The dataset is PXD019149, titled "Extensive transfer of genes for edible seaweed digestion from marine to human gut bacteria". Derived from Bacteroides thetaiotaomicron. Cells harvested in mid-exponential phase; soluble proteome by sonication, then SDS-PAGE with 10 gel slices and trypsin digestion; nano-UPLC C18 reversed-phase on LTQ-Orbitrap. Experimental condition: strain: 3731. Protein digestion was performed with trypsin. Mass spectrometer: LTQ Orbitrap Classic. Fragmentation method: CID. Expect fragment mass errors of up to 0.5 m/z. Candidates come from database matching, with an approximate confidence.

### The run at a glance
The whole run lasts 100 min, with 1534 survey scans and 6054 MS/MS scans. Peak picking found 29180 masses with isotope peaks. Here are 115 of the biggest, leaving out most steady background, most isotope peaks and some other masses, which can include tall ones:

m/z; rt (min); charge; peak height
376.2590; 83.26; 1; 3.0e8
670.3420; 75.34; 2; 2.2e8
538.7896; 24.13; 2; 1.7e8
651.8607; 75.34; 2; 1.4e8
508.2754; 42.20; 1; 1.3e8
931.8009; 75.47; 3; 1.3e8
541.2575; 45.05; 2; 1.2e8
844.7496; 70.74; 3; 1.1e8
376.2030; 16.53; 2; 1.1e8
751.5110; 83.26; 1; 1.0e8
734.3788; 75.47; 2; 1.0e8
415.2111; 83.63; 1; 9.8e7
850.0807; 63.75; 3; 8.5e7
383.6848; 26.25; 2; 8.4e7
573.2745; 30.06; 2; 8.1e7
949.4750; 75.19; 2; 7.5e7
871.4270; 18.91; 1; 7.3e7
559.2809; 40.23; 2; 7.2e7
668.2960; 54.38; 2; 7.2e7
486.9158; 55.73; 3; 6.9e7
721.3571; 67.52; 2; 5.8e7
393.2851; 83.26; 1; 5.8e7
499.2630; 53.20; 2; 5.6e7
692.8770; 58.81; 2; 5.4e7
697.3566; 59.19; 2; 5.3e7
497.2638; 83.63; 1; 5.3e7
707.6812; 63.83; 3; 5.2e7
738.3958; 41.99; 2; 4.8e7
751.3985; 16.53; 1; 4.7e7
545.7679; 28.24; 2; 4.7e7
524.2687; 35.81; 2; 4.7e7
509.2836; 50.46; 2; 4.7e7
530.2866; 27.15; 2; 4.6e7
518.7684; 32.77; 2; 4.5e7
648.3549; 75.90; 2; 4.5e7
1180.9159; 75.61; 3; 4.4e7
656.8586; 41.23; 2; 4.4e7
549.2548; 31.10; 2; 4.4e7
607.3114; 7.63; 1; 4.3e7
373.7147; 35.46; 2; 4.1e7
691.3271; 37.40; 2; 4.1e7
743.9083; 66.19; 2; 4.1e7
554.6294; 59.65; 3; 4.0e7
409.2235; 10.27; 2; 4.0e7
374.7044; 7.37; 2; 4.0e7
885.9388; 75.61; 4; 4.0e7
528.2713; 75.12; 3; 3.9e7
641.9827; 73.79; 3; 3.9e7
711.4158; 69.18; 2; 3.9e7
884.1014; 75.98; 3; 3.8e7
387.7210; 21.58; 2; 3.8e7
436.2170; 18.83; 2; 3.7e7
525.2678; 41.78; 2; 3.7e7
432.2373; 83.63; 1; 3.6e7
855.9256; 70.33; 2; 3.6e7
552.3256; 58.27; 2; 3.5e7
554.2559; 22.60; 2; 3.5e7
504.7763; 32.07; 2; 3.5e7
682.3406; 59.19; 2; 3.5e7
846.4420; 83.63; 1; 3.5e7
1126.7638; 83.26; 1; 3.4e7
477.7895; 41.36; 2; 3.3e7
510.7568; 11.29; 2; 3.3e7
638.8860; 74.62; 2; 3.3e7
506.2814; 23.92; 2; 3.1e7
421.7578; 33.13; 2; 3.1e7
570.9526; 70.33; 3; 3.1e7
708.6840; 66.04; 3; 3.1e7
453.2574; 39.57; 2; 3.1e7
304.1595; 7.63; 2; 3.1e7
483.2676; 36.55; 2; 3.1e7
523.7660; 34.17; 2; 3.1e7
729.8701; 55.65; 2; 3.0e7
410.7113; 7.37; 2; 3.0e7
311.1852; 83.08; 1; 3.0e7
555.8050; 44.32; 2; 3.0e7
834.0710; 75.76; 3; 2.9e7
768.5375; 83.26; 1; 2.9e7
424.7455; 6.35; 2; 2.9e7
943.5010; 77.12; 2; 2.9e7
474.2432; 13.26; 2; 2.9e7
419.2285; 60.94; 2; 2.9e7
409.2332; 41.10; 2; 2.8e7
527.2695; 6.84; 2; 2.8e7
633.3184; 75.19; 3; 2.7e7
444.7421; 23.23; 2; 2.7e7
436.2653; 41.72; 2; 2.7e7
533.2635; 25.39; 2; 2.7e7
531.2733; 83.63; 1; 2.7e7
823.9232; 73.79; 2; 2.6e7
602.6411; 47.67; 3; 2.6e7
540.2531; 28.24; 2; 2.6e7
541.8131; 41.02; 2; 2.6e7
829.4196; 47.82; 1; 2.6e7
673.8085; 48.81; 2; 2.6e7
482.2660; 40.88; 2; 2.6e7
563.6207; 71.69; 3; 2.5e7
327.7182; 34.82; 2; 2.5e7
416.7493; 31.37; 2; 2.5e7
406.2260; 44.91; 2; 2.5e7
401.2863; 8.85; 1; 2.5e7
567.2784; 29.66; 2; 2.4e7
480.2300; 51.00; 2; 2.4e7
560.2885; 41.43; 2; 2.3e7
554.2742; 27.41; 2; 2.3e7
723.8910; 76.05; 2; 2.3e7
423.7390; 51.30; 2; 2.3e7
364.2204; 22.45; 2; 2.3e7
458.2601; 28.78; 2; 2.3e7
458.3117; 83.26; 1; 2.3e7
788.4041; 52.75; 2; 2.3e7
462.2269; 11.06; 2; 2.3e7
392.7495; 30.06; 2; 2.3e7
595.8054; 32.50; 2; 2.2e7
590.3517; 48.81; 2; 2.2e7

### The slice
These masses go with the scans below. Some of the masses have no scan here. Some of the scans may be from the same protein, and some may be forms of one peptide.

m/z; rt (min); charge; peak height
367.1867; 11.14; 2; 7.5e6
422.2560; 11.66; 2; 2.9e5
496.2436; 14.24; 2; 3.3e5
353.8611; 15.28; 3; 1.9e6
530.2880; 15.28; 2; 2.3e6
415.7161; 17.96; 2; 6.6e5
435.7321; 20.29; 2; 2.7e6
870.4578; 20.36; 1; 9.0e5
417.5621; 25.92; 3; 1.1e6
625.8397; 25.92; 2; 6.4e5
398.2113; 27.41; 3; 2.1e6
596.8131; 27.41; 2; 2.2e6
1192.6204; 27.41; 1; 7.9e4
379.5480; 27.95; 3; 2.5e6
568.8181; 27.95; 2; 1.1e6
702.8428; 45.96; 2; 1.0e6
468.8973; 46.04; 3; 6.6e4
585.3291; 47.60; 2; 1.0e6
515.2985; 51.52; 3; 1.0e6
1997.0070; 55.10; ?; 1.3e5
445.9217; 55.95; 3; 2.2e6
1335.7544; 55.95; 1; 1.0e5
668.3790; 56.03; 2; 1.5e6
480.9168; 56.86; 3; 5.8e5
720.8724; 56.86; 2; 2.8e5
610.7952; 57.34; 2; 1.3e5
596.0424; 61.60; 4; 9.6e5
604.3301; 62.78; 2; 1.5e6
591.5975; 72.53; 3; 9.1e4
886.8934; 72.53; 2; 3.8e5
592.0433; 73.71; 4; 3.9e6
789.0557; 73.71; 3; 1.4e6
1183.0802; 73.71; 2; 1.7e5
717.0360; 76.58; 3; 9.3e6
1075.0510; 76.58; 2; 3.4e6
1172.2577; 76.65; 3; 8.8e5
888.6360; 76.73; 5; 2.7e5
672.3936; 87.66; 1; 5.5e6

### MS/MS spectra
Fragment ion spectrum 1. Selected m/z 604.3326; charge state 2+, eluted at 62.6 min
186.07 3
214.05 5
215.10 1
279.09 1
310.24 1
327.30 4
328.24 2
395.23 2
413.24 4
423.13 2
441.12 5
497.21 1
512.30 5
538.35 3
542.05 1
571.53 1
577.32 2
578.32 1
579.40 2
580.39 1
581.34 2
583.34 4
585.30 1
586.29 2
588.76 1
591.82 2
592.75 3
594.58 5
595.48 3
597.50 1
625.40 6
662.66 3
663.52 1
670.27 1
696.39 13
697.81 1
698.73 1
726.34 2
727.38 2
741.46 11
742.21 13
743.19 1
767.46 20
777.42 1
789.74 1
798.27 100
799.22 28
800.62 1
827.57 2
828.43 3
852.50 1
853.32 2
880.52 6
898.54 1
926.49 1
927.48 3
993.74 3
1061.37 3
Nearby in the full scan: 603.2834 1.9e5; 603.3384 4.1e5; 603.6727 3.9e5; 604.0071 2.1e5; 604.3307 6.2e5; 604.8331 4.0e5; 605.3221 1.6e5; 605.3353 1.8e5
Peak identities:
538.35,y4
625.40,y5
696.39,y6
767.46,y7
993.74,y9
328.24,b3
512.30,b5
583.34,b6
898.54,b9
413.24,a4
Possible peptides:
#1 VDLLAASDLYK (confidence 0.99)

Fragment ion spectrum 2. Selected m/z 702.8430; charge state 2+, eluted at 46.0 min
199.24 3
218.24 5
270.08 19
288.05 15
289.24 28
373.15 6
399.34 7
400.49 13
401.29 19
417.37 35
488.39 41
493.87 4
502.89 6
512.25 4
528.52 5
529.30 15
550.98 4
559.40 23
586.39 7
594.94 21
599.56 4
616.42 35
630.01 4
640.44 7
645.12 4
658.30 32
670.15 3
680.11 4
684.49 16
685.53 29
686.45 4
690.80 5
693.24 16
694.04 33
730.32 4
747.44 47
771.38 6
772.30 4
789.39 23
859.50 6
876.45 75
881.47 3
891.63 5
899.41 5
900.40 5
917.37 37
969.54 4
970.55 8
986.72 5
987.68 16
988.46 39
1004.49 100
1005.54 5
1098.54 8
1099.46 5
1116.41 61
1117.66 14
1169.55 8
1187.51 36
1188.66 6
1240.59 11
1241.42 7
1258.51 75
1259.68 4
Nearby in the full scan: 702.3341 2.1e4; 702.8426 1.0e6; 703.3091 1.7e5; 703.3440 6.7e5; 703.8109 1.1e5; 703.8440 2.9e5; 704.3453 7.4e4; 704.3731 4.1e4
Peak identities:
218.24,y2
289.24,y3
417.37,y4
488.39,y5
616.42,y6
747.44,y7
876.45,y8
1004.49,y9
502.89,y9 2+
559.40,y10 2+
594.94,y11 2+
288.05,b3
401.29,b4
529.30,b5
658.30,b6
789.39,b7
917.37,b8
988.46,b9
1116.41,b10
1187.51,b11
1258.51,b12
399.34,y4-H2O
730.32,y7-NH3
859.50,y8-NH3
199.24,b2-H2O
270.08,b3-H2O
512.25,b5-NH3
640.44,b6-H2O
771.38,b7-H2O
899.41,b8-H2O
900.40,b8-NH3
970.55,b9-H2O
1098.54,b10-H2O
1169.55,b11-H2O
1240.59,b12-H2O
373.15,a4
694.04,parent-H2O 2+
1005.54,y9 iso1
1241.42,b12-H2O iso1
1259.68,b12 iso1
Possible peptides:
#1 DTALQEMQAQAAK (confidence 0.99)

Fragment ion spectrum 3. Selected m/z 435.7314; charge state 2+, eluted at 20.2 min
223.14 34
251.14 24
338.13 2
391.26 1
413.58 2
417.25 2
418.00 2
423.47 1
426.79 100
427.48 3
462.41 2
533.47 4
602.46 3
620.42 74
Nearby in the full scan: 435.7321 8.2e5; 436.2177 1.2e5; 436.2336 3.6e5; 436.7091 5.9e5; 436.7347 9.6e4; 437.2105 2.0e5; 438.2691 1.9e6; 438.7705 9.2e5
Peak identities:
533.47,y5
620.42,y6
251.14,b2
602.46,y6-H2O
223.14,a2
426.79,parent-H2O 2+
Possible peptides:
#1 SYSATTLK (confidence 0.90)

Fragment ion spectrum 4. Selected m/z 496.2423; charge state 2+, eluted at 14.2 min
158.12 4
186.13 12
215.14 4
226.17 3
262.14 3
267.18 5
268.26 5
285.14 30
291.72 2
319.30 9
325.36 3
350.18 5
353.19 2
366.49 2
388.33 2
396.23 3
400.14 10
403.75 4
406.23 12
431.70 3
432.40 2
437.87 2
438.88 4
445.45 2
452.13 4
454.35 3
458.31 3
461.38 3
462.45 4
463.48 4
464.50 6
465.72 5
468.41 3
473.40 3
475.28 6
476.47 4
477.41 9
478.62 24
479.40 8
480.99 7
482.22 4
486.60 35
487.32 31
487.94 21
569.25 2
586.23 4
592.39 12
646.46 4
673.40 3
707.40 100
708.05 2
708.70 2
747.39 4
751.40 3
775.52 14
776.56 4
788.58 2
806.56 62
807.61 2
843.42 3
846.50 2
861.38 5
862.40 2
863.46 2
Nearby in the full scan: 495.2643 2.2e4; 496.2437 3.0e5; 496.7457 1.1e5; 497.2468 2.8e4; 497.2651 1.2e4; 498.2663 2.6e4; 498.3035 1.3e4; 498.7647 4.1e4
Peak identities:
262.14,y2
319.30,y3
406.23,y4
592.39,y6
707.40,y7
806.56,y8
186.13,b2
285.14,b3
400.14,b4
586.23,b6
673.40,b7
388.33,y4-H2O
475.28,y5-H2O
267.18,b3-H2O
569.25,b6-NH3
487.32,parent-H2O 2+
807.61,y8 iso1
Possible peptides:
#1 NAVDVSSGSR (confidence 0.99)

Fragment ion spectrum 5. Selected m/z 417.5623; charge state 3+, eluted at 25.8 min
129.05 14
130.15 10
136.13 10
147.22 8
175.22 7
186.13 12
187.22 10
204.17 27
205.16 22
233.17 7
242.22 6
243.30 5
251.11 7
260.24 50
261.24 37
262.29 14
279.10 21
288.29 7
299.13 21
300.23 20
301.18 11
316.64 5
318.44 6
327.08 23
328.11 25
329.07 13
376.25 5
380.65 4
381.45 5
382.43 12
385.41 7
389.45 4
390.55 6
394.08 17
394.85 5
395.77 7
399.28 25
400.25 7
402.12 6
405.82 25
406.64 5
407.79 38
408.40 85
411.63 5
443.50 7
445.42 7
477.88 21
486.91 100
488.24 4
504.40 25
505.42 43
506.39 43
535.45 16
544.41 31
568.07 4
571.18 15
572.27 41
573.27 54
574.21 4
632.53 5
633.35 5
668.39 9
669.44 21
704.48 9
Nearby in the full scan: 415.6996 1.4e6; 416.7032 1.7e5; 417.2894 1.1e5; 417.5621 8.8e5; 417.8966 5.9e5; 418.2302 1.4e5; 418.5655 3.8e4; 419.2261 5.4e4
Peak identities:
147.22,y1
260.24,y2
445.42,y4
394.08,y7 2+
443.50,y8 2+
486.91,y9 2+
279.10,b2
129.05,y1-H2O
242.22,y2-H2O
251.11,a2
544.41,y5 or y10 2+
136.13,imm Y
Possible peptides:
#1 YDSVNKVNAIK (confidence 0.98)

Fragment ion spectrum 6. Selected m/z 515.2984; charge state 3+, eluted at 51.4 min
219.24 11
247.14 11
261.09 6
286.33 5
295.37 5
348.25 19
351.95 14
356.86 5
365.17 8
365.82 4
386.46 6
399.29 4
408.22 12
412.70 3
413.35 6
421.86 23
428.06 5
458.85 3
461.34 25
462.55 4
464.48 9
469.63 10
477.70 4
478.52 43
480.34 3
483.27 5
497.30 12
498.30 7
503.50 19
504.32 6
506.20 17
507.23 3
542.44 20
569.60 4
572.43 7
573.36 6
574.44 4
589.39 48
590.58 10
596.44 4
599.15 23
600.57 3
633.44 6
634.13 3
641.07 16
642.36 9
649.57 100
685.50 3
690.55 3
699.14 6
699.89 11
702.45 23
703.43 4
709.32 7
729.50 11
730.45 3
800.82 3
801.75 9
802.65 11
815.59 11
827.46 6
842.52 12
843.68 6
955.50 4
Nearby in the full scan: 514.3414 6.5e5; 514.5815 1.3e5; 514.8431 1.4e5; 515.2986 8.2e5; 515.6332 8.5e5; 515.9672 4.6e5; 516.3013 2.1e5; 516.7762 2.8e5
Peak identities:
348.25,y3
461.34,y4
589.39,y5
702.45,y6
351.95,y6 2+
815.59,y7
408.22,y7 2+
649.57,y11 2+
699.14,y12 2+
247.14,b2
729.50,b6
365.17,b6 2+
842.52,b7
421.86,b7 2+
478.52,b8 2+
542.44,b9 2+
599.15,b10 2+
642.36,b11 2+
699.89,b12 2+
219.24,a2
590.58,y5 iso1
703.43,y6 iso1
730.45,b6 iso1
843.68,b7 iso1
Possible peptides:
#1 FVKEPQLLQLSNK (confidence 0.99)

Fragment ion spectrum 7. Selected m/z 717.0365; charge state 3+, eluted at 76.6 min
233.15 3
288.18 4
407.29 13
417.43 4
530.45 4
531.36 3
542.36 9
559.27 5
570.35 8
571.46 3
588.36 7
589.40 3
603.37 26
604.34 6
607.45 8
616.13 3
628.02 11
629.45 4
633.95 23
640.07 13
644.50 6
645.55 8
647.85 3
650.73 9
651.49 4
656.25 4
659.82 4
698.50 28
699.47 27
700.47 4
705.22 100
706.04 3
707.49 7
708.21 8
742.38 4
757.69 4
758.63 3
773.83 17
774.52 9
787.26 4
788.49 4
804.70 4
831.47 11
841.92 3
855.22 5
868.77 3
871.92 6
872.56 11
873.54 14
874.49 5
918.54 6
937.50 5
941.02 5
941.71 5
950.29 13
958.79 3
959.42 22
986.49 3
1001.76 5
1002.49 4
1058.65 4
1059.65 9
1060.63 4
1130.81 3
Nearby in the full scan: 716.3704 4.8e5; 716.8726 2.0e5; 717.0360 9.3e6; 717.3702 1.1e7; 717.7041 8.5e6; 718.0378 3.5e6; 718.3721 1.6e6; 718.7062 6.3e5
Peak identities:
407.29,y3
603.37,y5
831.47,y7
918.54,y8
647.85,y12 2+
804.70,y15 2+
959.42,y18 2+
233.15,b2
542.36,b5
629.45,b6
742.38,b7
773.83,b15 2+
937.50,b18 2+
698.50,y6-H2O
950.29,y18-H2O 2+
604.34,y5 iso1
Possible peptides:
#1 MTPIVSIIMGSTSDLPVMEK (confidence 0.99)

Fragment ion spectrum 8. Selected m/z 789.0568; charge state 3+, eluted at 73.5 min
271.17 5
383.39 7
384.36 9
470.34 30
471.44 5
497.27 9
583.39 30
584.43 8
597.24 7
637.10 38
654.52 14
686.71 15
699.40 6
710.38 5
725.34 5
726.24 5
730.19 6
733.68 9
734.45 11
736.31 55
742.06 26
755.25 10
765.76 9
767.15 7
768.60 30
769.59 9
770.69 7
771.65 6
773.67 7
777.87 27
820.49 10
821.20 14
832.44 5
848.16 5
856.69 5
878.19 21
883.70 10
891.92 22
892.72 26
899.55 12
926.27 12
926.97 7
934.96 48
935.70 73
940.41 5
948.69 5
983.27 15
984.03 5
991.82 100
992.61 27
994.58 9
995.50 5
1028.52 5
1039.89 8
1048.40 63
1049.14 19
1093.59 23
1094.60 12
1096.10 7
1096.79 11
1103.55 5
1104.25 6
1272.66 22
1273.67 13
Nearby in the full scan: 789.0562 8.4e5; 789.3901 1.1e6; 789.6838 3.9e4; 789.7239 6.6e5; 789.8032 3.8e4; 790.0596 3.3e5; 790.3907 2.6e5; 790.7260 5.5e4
Peak identities:
383.39,y3
470.34,y4
583.39,y5
654.52,y6
768.60,y7
899.55,y8
1028.52,y9
1272.66,y11
637.10,y11 2+
686.71,y12 2+
755.25,y13 2+
820.49,y14 2+
878.19,y15 2+
934.96,y16 2+
991.82,y17 2+
1048.40,y18 2+
742.06,y19 3+
765.76,y20 3+
271.17,b3
384.36,b4
994.58,b9
1093.59,b10
856.69,b15 2+
891.92,b16 2+
948.69,b17 2+
1096.10,b20 2+
983.27,b18-H2O 2+ or y17-NH3 2+
471.44,y4 iso1
584.43,y5 iso1
769.59,y7 iso1
995.50,b9 iso1
1094.60,b10 iso1
1273.67,y11 iso1
Possible peptides:
#1 AAQLLNDMHVPFEMNALSAHR (confidence 0.99)

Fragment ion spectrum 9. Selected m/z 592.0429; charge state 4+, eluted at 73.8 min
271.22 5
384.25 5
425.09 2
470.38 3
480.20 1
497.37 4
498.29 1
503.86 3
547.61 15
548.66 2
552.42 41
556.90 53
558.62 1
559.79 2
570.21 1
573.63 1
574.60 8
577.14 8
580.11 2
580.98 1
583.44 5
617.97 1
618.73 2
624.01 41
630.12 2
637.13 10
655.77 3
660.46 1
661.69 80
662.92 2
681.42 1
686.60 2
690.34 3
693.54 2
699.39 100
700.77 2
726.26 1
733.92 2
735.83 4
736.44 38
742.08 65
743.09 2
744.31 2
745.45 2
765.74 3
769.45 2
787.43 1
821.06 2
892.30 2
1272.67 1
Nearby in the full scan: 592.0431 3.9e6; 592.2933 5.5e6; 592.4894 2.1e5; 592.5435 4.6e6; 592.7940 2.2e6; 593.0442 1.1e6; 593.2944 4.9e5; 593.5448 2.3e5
The same neutral mass as scan 8, at another charge and at about the same time. Shared peaks include scan 8's b4, y4, y5, y11, y11 2+, y12 2+, y19 3+ and y20 3+.
Peak identities:
470.38,y4
583.44,y5
1272.67,y11
637.13,y11 2+
686.60,y12 2+
503.86,y13 3+
624.01,y16 3+
661.69,y17 3+
699.39,y18 3+
742.08,y19 3+
765.74,y20 3+
271.22,b3
384.25,b4
497.37,b5
547.61,b10 2+ or y14 3+
498.29,b5 iso1
Possible peptides:
#1 AAQLLNDMHVPFEMNALSAHR (confidence 0.99)

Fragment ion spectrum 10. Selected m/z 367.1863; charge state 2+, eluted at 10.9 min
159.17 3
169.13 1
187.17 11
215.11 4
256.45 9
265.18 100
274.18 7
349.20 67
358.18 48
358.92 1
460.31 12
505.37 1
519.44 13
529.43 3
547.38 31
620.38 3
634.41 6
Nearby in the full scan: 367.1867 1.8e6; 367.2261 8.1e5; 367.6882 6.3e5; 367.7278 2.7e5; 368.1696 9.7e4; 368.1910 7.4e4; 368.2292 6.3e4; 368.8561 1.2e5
Peak identities:
460.31,y4
547.38,y5
634.41,y6
187.17,b2
274.18,b3
529.43,y5-H2O
265.18,y5-H2O 2+
169.13,b2-H2O
159.17,a2
358.18,parent-H2O 2+
Possible peptides:
#1 VSSPGMR (confidence 0.80)

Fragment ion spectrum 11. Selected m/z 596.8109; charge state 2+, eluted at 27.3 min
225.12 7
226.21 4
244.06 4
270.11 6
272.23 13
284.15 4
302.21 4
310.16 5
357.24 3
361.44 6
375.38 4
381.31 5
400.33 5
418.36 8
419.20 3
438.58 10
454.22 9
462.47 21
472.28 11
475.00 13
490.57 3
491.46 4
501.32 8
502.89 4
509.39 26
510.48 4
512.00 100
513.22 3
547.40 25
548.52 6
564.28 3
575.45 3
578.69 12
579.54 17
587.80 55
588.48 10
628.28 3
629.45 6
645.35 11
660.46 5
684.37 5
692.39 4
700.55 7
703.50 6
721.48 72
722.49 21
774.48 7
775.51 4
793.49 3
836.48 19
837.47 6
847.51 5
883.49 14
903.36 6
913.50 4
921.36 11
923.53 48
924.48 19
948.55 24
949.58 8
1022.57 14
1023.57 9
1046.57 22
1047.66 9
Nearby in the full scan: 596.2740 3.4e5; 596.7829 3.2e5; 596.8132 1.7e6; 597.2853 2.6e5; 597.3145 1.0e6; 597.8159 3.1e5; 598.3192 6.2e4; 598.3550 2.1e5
Peak identities:
310.16,y2
381.31,y3
509.39,y4
721.48,y6
361.44,y6 2+
836.48,y7
923.53,y8
462.47,y8 2+
1022.57,y9
512.00,y9 2+
270.11,b3
357.24,b4
472.28,b5
684.37,b7
883.49,b9
1046.57,b10
703.50,y6-H2O
454.22,b5-H2O
587.80,parent-H2O 2+
510.48,y4 iso1
722.49,y6 iso1
837.47,y7 iso1
924.48,y8 iso1
1023.57,y9 iso1
1047.66,b10 iso1
Possible peptides:
#1 GIVSDPDKAYK (confidence 0.99)

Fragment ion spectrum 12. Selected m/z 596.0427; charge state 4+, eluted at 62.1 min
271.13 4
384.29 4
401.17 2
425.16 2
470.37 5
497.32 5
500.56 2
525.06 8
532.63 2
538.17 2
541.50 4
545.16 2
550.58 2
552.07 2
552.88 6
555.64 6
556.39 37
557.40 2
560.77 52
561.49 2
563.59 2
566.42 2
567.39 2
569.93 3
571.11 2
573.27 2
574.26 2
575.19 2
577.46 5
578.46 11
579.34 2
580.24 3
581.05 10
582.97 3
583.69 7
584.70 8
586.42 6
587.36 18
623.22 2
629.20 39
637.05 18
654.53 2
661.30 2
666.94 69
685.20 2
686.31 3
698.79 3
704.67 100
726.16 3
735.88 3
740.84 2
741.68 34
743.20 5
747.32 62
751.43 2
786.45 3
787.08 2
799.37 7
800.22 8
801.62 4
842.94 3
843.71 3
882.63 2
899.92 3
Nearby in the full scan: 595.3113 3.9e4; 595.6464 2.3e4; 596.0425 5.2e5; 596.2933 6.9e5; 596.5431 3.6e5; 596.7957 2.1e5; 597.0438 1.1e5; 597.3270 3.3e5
Against scan 8, this peptide measures about 15.99 Da heavier. The peaks in common include scan 8's b3, b4, y4, y6 and y11 2+. Shifted by that mass, divided by the ion's charge: that scan's y19 3+ to 747.32.
Peak identities:
470.37,y4
654.53,y6
637.05,y11 2+
629.20,y16 3+
666.94,y17 3+
704.67,y18 3+
747.32,y19 3+
271.13,b3
384.29,b4
497.32,b5
741.68,b13 2+
Possible peptides:
#1 AAQLLNDM[Oxidation]HVPFEMNALSAHR (confidence 0.98)

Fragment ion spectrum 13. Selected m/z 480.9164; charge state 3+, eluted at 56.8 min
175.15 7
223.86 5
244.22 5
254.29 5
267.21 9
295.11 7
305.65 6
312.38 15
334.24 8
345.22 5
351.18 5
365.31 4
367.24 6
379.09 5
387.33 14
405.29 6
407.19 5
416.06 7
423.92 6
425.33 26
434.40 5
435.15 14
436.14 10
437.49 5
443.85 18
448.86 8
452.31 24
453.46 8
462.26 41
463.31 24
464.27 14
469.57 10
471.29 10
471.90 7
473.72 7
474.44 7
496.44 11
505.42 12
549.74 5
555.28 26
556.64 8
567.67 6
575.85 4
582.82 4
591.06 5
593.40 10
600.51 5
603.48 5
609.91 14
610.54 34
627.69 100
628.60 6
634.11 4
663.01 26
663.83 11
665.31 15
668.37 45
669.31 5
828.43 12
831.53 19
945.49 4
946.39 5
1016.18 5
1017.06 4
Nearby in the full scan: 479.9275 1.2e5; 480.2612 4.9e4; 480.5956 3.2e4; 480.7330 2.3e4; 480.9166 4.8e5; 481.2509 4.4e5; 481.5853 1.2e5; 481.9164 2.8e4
Peak identities:
175.15,y1
425.33,y3
312.38,b3
627.69,b6
452.31,b8 2+
634.11,b11 2+
244.22,y2-H2O
365.31,b4-H2O
628.60,b6 iso1
Possible peptides:
#1 LVVAEDFELYSR (confidence 0.90)

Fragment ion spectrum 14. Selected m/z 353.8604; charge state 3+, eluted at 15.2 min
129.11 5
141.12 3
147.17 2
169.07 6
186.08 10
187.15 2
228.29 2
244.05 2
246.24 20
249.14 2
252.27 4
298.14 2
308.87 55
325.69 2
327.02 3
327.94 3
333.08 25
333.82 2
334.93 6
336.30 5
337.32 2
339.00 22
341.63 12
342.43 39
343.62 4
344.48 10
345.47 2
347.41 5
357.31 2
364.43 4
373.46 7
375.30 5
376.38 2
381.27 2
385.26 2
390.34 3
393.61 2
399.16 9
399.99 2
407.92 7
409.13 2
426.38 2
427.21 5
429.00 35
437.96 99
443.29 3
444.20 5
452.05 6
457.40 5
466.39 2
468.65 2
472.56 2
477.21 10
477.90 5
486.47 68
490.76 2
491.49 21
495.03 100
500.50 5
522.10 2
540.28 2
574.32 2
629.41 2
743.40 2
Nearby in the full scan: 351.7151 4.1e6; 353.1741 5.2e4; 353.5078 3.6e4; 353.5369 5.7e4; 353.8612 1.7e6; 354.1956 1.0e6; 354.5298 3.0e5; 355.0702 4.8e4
Peak identities:
246.24,y2
375.30,y3
252.27,y4 2+
308.87,y5 2+
373.46,y6 2+
437.96,y7 2+
495.03,y8 2+
186.08,b2
444.20,b4
407.92,b7 2+
457.40,b8 2+
129.11,y1-H2O
357.31,y3-H2O
429.00,y7-H2O 2+
169.07,b2-NH3
399.16,b7-H2O 2+ or b7-NH3 2+
376.38,y3 iso1
Possible peptides:
#1 ANEELKEVK (confidence 0.99)

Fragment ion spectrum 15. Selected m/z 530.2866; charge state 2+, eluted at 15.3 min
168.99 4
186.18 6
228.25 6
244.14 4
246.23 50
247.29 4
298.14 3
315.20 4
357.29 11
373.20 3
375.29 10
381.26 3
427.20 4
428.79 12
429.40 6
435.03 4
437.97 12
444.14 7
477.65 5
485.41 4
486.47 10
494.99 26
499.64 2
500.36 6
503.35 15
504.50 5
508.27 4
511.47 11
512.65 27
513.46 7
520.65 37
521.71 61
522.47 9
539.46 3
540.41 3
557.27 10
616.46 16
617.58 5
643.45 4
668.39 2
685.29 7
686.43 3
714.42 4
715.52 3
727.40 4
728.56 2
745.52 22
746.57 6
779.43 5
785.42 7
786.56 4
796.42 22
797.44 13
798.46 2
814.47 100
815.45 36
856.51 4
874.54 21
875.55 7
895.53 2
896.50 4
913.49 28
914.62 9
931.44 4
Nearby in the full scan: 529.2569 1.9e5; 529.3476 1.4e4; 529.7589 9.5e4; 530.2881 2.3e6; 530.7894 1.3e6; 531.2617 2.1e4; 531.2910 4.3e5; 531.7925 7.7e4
The same neutral mass as scan 14, at another charge and at about the same time. The peaks in common include scan 14's b2, b4, y2, y3, y7 2+ and y8 2+.
Peak identities:
246.23,y2
375.29,y3
503.35,y4
616.46,y5
745.52,y6
874.54,y7
437.97,y7 2+
494.99,y8 2+
186.18,b2
315.20,b3
444.14,b4
557.27,b5
814.47,b7
913.49,b8
228.25,y2-H2O
357.29,y3-H2O
485.41,y4-H2O
727.40,y6-H2O
856.51,y7-H2O
428.79,y7-H2O 2+
298.14,b3-NH3
427.20,b4-NH3
668.39,b6-NH3
796.42,b7-H2O
895.53,b8-H2O
896.50,b8-NH3
521.71,parent-H2O 2+
504.50,y4 iso1
617.58,y5 iso1
746.57,y6 iso1
815.45,b7 iso1
875.55,y7 iso1
914.62,b8 iso1
Possible peptides:
#1 ANEELKEVK (confidence 0.99)

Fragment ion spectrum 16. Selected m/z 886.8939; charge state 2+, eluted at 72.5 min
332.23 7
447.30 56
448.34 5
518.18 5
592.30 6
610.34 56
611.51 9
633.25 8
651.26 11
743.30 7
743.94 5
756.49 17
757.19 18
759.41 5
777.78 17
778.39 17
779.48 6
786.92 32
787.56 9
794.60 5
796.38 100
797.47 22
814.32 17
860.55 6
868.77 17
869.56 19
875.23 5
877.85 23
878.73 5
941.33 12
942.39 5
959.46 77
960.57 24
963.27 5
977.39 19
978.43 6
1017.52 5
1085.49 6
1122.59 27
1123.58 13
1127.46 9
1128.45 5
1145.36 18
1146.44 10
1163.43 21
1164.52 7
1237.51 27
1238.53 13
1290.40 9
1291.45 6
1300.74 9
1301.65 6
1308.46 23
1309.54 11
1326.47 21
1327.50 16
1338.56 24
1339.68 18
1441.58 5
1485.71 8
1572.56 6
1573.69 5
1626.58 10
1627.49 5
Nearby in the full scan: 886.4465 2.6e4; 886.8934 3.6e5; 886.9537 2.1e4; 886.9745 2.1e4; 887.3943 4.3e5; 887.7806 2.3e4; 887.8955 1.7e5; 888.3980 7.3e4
Peak identities:
332.23,y3
447.30,y4
610.34,y5
796.38,y6
959.46,y7
1122.59,y8
1237.51,y9
1338.56,y10
1485.71,y11
743.30,y11 2+
1572.56,y12
786.92,y12 2+
651.26,b6
814.32,b7
977.39,b8
1163.43,b9
1326.47,b10
1441.58,b11
1626.58,b13
592.30,y5-H2O
778.39,y6-H2O
777.78,y12-H2O 2+
518.18,b5-H2O
633.25,b6-H2O
1308.46,b10-H2O
877.85,parent-H2O 2+
448.34,y4 iso1
611.51,y5 iso1
779.48,y6-H2O iso1
797.47,y6 iso1
960.57,y7 iso1
978.43,b8 iso1
1123.58,y8 iso1
1164.52,b9 iso1
1238.53,y9 iso1
1309.54,b10-H2O iso1
1327.50,b10 iso1
1339.68,y10 iso1
1573.69,y12 iso1
1627.49,b13 iso1
Possible peptides:
#1 SLSFTDYYWYN[Deamidated]GQK (confidence 0.98)

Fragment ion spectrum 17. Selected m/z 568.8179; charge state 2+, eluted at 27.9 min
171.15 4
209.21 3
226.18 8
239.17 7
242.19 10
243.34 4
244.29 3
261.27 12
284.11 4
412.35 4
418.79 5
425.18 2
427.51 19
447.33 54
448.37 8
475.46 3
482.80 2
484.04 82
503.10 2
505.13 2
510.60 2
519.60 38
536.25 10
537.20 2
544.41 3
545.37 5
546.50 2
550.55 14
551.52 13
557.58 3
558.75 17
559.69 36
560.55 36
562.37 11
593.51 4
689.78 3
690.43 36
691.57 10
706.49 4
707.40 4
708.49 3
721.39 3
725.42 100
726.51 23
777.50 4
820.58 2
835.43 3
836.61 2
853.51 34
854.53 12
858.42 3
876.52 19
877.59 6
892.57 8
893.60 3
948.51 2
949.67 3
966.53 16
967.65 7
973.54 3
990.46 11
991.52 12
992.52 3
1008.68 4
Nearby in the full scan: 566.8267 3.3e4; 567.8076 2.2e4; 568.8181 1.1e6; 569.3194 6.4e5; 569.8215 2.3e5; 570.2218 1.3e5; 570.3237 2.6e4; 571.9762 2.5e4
Peak identities:
261.27,y2
447.33,y4
562.37,y5
725.42,y6
853.51,y7
427.51,y7 2+
966.53,y8
484.04,y8 2+
519.60,y9 2+
171.15,b2
284.11,b3
412.35,b4
690.43,b6
777.50,b7
876.52,b8
990.46,b9
544.41,y5-H2O
545.37,y5-NH3
835.43,y7-H2O
948.51,y8-H2O
973.54,b9-NH3
559.69,parent-H2O 2+
448.37,y4 iso1
691.57,b6 iso1
726.51,y6 iso1
836.61,y7-H2O iso1
854.53,y7 iso1
877.59,b8 iso1
967.65,y8 iso1
Possible peptides:
#1 VALKYDSVNK (confidence 0.99)

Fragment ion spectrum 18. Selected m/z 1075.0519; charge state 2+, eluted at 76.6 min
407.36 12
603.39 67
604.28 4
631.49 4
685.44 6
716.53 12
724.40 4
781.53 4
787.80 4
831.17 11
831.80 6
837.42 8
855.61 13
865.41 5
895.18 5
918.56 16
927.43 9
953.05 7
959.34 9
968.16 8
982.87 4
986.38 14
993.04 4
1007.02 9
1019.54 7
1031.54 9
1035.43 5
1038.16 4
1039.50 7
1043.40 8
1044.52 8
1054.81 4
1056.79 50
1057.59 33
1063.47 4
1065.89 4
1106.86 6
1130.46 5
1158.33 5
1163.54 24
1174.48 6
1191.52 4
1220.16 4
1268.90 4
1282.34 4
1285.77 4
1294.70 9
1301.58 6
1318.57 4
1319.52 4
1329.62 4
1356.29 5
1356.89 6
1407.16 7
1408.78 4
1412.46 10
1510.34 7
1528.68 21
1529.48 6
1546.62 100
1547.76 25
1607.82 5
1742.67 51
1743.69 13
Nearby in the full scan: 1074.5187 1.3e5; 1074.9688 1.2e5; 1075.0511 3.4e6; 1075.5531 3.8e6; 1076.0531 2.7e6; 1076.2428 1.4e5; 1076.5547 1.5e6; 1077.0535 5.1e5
Same neutral mass as scan 7, in a different charge state and at about the same time. Shared peaks include scan 7's y3, y5, y7, y8 and y18 2+.
Peak identities:
407.36,y3
603.39,y5
716.53,y6
831.17,y7
918.56,y8
1019.54,y9
1163.54,y11
1294.70,y12
1607.82,y15
959.34,y18 2+
855.61,b8
986.38,b9
1043.40,b10
1130.46,b11
1318.57,b13
1546.62,b15
1742.67,b17
724.40,b7-H2O
837.42,b8-H2O
1528.68,b15-H2O
604.28,y5 iso1
1319.52,b13 iso1
1547.76,b15 iso1
1743.69,b17 iso1
Possible peptides:
#1 MTPIVSIIMGSTSDLPVMEK (confidence 0.99)

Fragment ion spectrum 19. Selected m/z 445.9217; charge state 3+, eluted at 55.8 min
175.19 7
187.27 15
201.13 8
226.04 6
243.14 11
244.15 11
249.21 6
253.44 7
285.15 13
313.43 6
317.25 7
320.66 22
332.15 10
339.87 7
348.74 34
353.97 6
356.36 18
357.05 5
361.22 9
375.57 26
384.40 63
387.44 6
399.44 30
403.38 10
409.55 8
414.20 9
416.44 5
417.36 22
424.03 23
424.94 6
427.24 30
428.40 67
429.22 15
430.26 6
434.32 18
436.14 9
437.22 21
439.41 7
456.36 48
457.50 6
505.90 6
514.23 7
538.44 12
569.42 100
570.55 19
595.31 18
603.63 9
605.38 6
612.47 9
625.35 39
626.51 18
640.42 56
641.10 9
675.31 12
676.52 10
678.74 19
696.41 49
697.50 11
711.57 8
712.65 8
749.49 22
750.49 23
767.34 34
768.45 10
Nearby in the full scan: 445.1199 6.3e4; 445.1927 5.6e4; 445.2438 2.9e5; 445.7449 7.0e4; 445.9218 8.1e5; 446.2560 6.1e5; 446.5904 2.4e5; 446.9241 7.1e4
Relative to scan 1, the neutral mass is about 128.09 Da heavier. The peaks in common include that scan's y4, y5, y6 and y7. Moved by the same mass: scan 1's b3 to 456.36 (b4 here), b5 to 640.42 (b6 here), b6 to 711.57 (b7 here).
Peak identities:
538.44,y4
625.35,y5
696.41,y6
348.74,y6 2+
767.34,y7
384.40,y7 2+
456.36,b4
569.42,b5
640.42,b6
320.66,b6 2+
711.57,b7
356.36,b7 2+
595.31,b11 2+ or y11-H2O 2+
570.55,b5 iso1
626.51,y5 iso1
697.50,y6 iso1
768.45,y7 iso1
Possible peptides:
#1 KVDLLAASDLYK (confidence 0.99)

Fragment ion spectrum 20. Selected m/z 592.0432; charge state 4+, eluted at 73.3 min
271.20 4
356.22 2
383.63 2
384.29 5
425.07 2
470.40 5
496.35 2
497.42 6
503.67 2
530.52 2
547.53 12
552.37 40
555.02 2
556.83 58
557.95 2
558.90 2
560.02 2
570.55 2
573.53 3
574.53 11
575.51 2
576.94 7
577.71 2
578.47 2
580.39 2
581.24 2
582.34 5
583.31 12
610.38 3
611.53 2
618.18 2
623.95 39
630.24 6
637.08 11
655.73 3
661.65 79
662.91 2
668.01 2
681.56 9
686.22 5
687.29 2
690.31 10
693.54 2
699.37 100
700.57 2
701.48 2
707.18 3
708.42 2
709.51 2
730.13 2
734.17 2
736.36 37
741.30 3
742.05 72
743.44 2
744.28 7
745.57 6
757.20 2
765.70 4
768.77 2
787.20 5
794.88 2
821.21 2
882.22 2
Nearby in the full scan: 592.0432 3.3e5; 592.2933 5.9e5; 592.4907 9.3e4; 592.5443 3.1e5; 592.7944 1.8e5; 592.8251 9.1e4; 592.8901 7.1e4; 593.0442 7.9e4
The same precursor as scan 9. Recurring here: scan 9's b5, y4, y5, y11 2+, y16 3+, y17 3+, y18 3+ and y19 3+.
Peak identities:
470.40,y4
583.31,y5
637.08,y11 2+
623.95,y16 3+
661.65,y17 3+
699.37,y18 3+
742.05,y19 3+
271.20,b3
384.29,b4
497.42,b5
547.53,b10 2+ or y14 3+
Possible peptides:
#1 AAQLLNDMHVPFEMNALSAHR (confidence 0.99)

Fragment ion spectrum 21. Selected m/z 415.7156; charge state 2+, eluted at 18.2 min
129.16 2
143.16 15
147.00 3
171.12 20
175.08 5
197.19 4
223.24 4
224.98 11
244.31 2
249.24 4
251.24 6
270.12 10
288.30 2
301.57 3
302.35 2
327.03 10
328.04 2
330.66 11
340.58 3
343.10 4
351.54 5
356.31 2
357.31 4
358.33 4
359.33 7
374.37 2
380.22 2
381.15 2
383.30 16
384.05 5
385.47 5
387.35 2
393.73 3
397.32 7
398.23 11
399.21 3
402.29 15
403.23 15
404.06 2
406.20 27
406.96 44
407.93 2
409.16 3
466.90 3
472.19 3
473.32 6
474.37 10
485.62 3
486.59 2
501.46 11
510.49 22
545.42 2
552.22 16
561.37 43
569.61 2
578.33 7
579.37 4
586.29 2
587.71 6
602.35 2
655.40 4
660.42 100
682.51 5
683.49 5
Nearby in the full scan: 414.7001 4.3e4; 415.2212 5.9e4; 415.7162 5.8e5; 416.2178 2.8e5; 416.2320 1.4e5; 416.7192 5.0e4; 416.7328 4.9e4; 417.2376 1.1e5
Compared with scan 11, the neutral mass is about 362.19 Da lighter. Recurring here: that scan's b4. Shifted by that mass: scan 11's y6 to 359.33 (y3 here), y7 to 474.37 (y4 here), y8 to 561.37 (y5 here), y9 to 660.42 (y6 here).
Peak identities:
359.33,y3
474.37,y4
561.37,y5
660.42,y6
171.12,b2
357.31,b4
129.16,y1-H2O
244.31,y2-H2O
143.16,a2
406.96,parent-H2O 2+
Possible peptides:
#1 GIVSDPDK (confidence 0.99)

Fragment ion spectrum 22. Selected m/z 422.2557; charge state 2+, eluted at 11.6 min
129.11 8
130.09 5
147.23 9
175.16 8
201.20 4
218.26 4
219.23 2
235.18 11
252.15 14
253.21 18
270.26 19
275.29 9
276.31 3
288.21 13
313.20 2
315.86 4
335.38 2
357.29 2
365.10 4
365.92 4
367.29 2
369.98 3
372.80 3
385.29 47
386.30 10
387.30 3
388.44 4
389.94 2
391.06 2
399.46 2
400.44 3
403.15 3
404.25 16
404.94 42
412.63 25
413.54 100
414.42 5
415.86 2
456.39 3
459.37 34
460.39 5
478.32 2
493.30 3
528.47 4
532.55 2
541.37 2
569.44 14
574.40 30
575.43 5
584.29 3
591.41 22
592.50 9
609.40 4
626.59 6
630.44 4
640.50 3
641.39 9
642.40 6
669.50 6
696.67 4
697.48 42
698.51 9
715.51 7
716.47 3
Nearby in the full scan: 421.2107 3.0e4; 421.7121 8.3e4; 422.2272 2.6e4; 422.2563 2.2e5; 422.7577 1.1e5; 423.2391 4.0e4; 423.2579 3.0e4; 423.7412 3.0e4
Peak identities:
147.23,y1
218.26,y2
275.29,y3
459.37,y5
574.40,y6
270.26,b2
385.29,b3
456.39,b4
569.44,b5
697.48,b7
129.11,y1-H2O
201.20,y2-NH3
252.15,b2-H2O
253.21,b2-NH3
367.29,b3-H2O
609.40,b6-NH3
357.29,a3
541.37,a5
669.50,a7
413.54,parent-H2O 2+
386.30,b3 iso1
460.39,y5 iso1
575.43,y6 iso1
698.51,b7 iso1
Possible peptides:
#1 LRN[Deamidated]AIGAK (confidence 0.99)

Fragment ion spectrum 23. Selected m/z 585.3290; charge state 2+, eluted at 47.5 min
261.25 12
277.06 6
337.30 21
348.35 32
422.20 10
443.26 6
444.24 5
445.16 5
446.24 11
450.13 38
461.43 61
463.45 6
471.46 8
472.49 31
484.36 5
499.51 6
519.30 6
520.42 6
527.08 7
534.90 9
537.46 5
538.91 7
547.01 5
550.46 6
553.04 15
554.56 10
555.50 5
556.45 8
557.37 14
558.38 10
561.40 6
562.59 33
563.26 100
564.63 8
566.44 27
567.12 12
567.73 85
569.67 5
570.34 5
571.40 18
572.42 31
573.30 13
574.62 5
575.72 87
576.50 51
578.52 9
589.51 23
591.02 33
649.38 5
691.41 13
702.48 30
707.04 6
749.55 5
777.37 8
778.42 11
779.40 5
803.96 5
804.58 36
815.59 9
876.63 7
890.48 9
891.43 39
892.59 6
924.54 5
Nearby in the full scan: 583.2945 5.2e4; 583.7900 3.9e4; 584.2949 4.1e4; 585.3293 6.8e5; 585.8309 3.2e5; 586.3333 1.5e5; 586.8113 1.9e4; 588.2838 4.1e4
Relative to scan 6, the neutral mass is about 374.23 Da lighter. Recurring here: that scan's y3, y4, y5, y6 and y7.
Peak identities:
261.25,y2
348.35,y3
461.43,y4
589.51,y5
702.48,y6
815.59,y7
472.49,y8 2+
571.40,y5-H2O
337.30,b3-H2O
691.41,b6-H2O
804.58,b7-H2O
Possible peptides:
#1 EPQLLQLSNK (confidence 0.99)

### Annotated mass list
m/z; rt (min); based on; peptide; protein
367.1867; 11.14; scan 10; VSSPGMR (uncertain); rpsH, if the peptide is right
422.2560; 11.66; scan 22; LRN[Deamidated]AIGAK; rpsH
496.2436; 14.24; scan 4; NAVDVSSGSR; Lipocalin-like domain-containing protein (A0A139JSF7)
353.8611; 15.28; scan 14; ANEELKEVK; purE
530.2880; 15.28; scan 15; ANEELKEVK; purE
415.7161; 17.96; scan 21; GIVSDPDK; ACT domain-containing protein (A0A0N7IA16)
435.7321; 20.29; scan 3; SYSATTLK; S8 family serine peptidase (A0AAQ2PL98)
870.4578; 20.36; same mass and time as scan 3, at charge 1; SYSATTLK; S8 family serine peptidase (A0AAQ2PL98)
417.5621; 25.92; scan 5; YDSVNKVNAIK; rpsH
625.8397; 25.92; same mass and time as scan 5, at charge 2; YDSVNKVNAIK; rpsH
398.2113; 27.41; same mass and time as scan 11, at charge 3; GIVSDPDKAYK; ACT domain-containing protein (A0A0N7IA16)
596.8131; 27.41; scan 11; GIVSDPDKAYK; ACT domain-containing protein (A0A0N7IA16)
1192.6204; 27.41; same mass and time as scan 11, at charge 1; GIVSDPDKAYK; ACT domain-containing protein (A0A0N7IA16)
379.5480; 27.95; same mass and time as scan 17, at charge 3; VALKYDSVNK; rpsH
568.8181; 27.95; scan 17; VALKYDSVNK; rpsH
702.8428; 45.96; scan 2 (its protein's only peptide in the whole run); DTALQEMQAQAAK; BT_3410 (rests on one peptide)
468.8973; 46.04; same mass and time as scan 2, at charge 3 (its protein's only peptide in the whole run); DTALQEMQAQAAK; BT_3410 (rests on one peptide)
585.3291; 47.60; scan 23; EPQLLQLSNK; S8 family serine peptidase (A0AAQ2PL98)
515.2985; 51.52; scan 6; FVKEPQLLQLSNK; S8 family serine peptidase (A0AAQ2PL98)
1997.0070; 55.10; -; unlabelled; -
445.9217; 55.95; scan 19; KVDLLAASDLYK; ACT domain-containing protein (A0A0N7IA16)
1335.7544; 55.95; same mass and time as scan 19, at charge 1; KVDLLAASDLYK; ACT domain-containing protein (A0A0N7IA16)
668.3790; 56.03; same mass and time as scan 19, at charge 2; KVDLLAASDLYK; ACT domain-containing protein (A0A0N7IA16)
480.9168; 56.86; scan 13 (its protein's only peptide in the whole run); LVVAEDFELYSR; DNA-directed RNA polymerase sigma-70 factor (A0A679HFH3) (rests on one peptide)
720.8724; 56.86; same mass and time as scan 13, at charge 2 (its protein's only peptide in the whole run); LVVAEDFELYSR; DNA-directed RNA polymerase sigma-70 factor (A0A679HFH3) (rests on one peptide)
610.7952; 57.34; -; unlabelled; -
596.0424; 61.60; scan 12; AAQLLNDM[Oxidation]HVPFEMNALSAHR; purE
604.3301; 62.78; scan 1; VDLLAASDLYK; ACT domain-containing protein (A0A0N7IA16)
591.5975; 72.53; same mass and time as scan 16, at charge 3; SLSFTDYYWYN[Deamidated]GQK; S8 family serine peptidase (A0AAQ2PL98)
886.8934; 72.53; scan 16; SLSFTDYYWYN[Deamidated]GQK; S8 family serine peptidase (A0AAQ2PL98)
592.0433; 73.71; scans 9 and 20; AAQLLNDMHVPFEMNALSAHR; purE
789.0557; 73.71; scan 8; AAQLLNDMHVPFEMNALSAHR; purE
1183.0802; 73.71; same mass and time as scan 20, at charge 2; AAQLLNDMHVPFEMNALSAHR; purE
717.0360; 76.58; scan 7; MTPIVSIIMGSTSDLPVMEK; purE
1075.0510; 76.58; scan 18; MTPIVSIIMGSTSDLPVMEK; purE
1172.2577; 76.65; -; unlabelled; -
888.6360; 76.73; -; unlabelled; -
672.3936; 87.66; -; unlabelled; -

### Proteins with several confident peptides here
- Scans 1, 11, 19 and 21: 4 peptides of ACT domain-containing protein (BatF92_24990, A0A0N7IA16). These scans cover residues 47-57 and 129-140 of its 141 residues.
- Scans 3, 6, 16 and 23: 4 peptides of S8 family serine peptidase (KQP68_21420, A0AAQ2PL98). These scans cover residues 42-55 and 79-99 of its 601 residues.
- Scans 5, 17 and 22: 3 peptides of Small ribosomal subunit protein uS8 (rpsH, Q8A490). These scans cover residues 12-19 and 60-74 of its 131 residues. Scan 10 may belong here too.
- Scans 7, 8, 9, 12, 14, 15, 18 and 20: 3 peptides of N5-carboxyaminoimidazole ribonucleotide mutase (purE, A0A679HST8). These scans cover residues 3-43 and 157-165 of its 171 residues.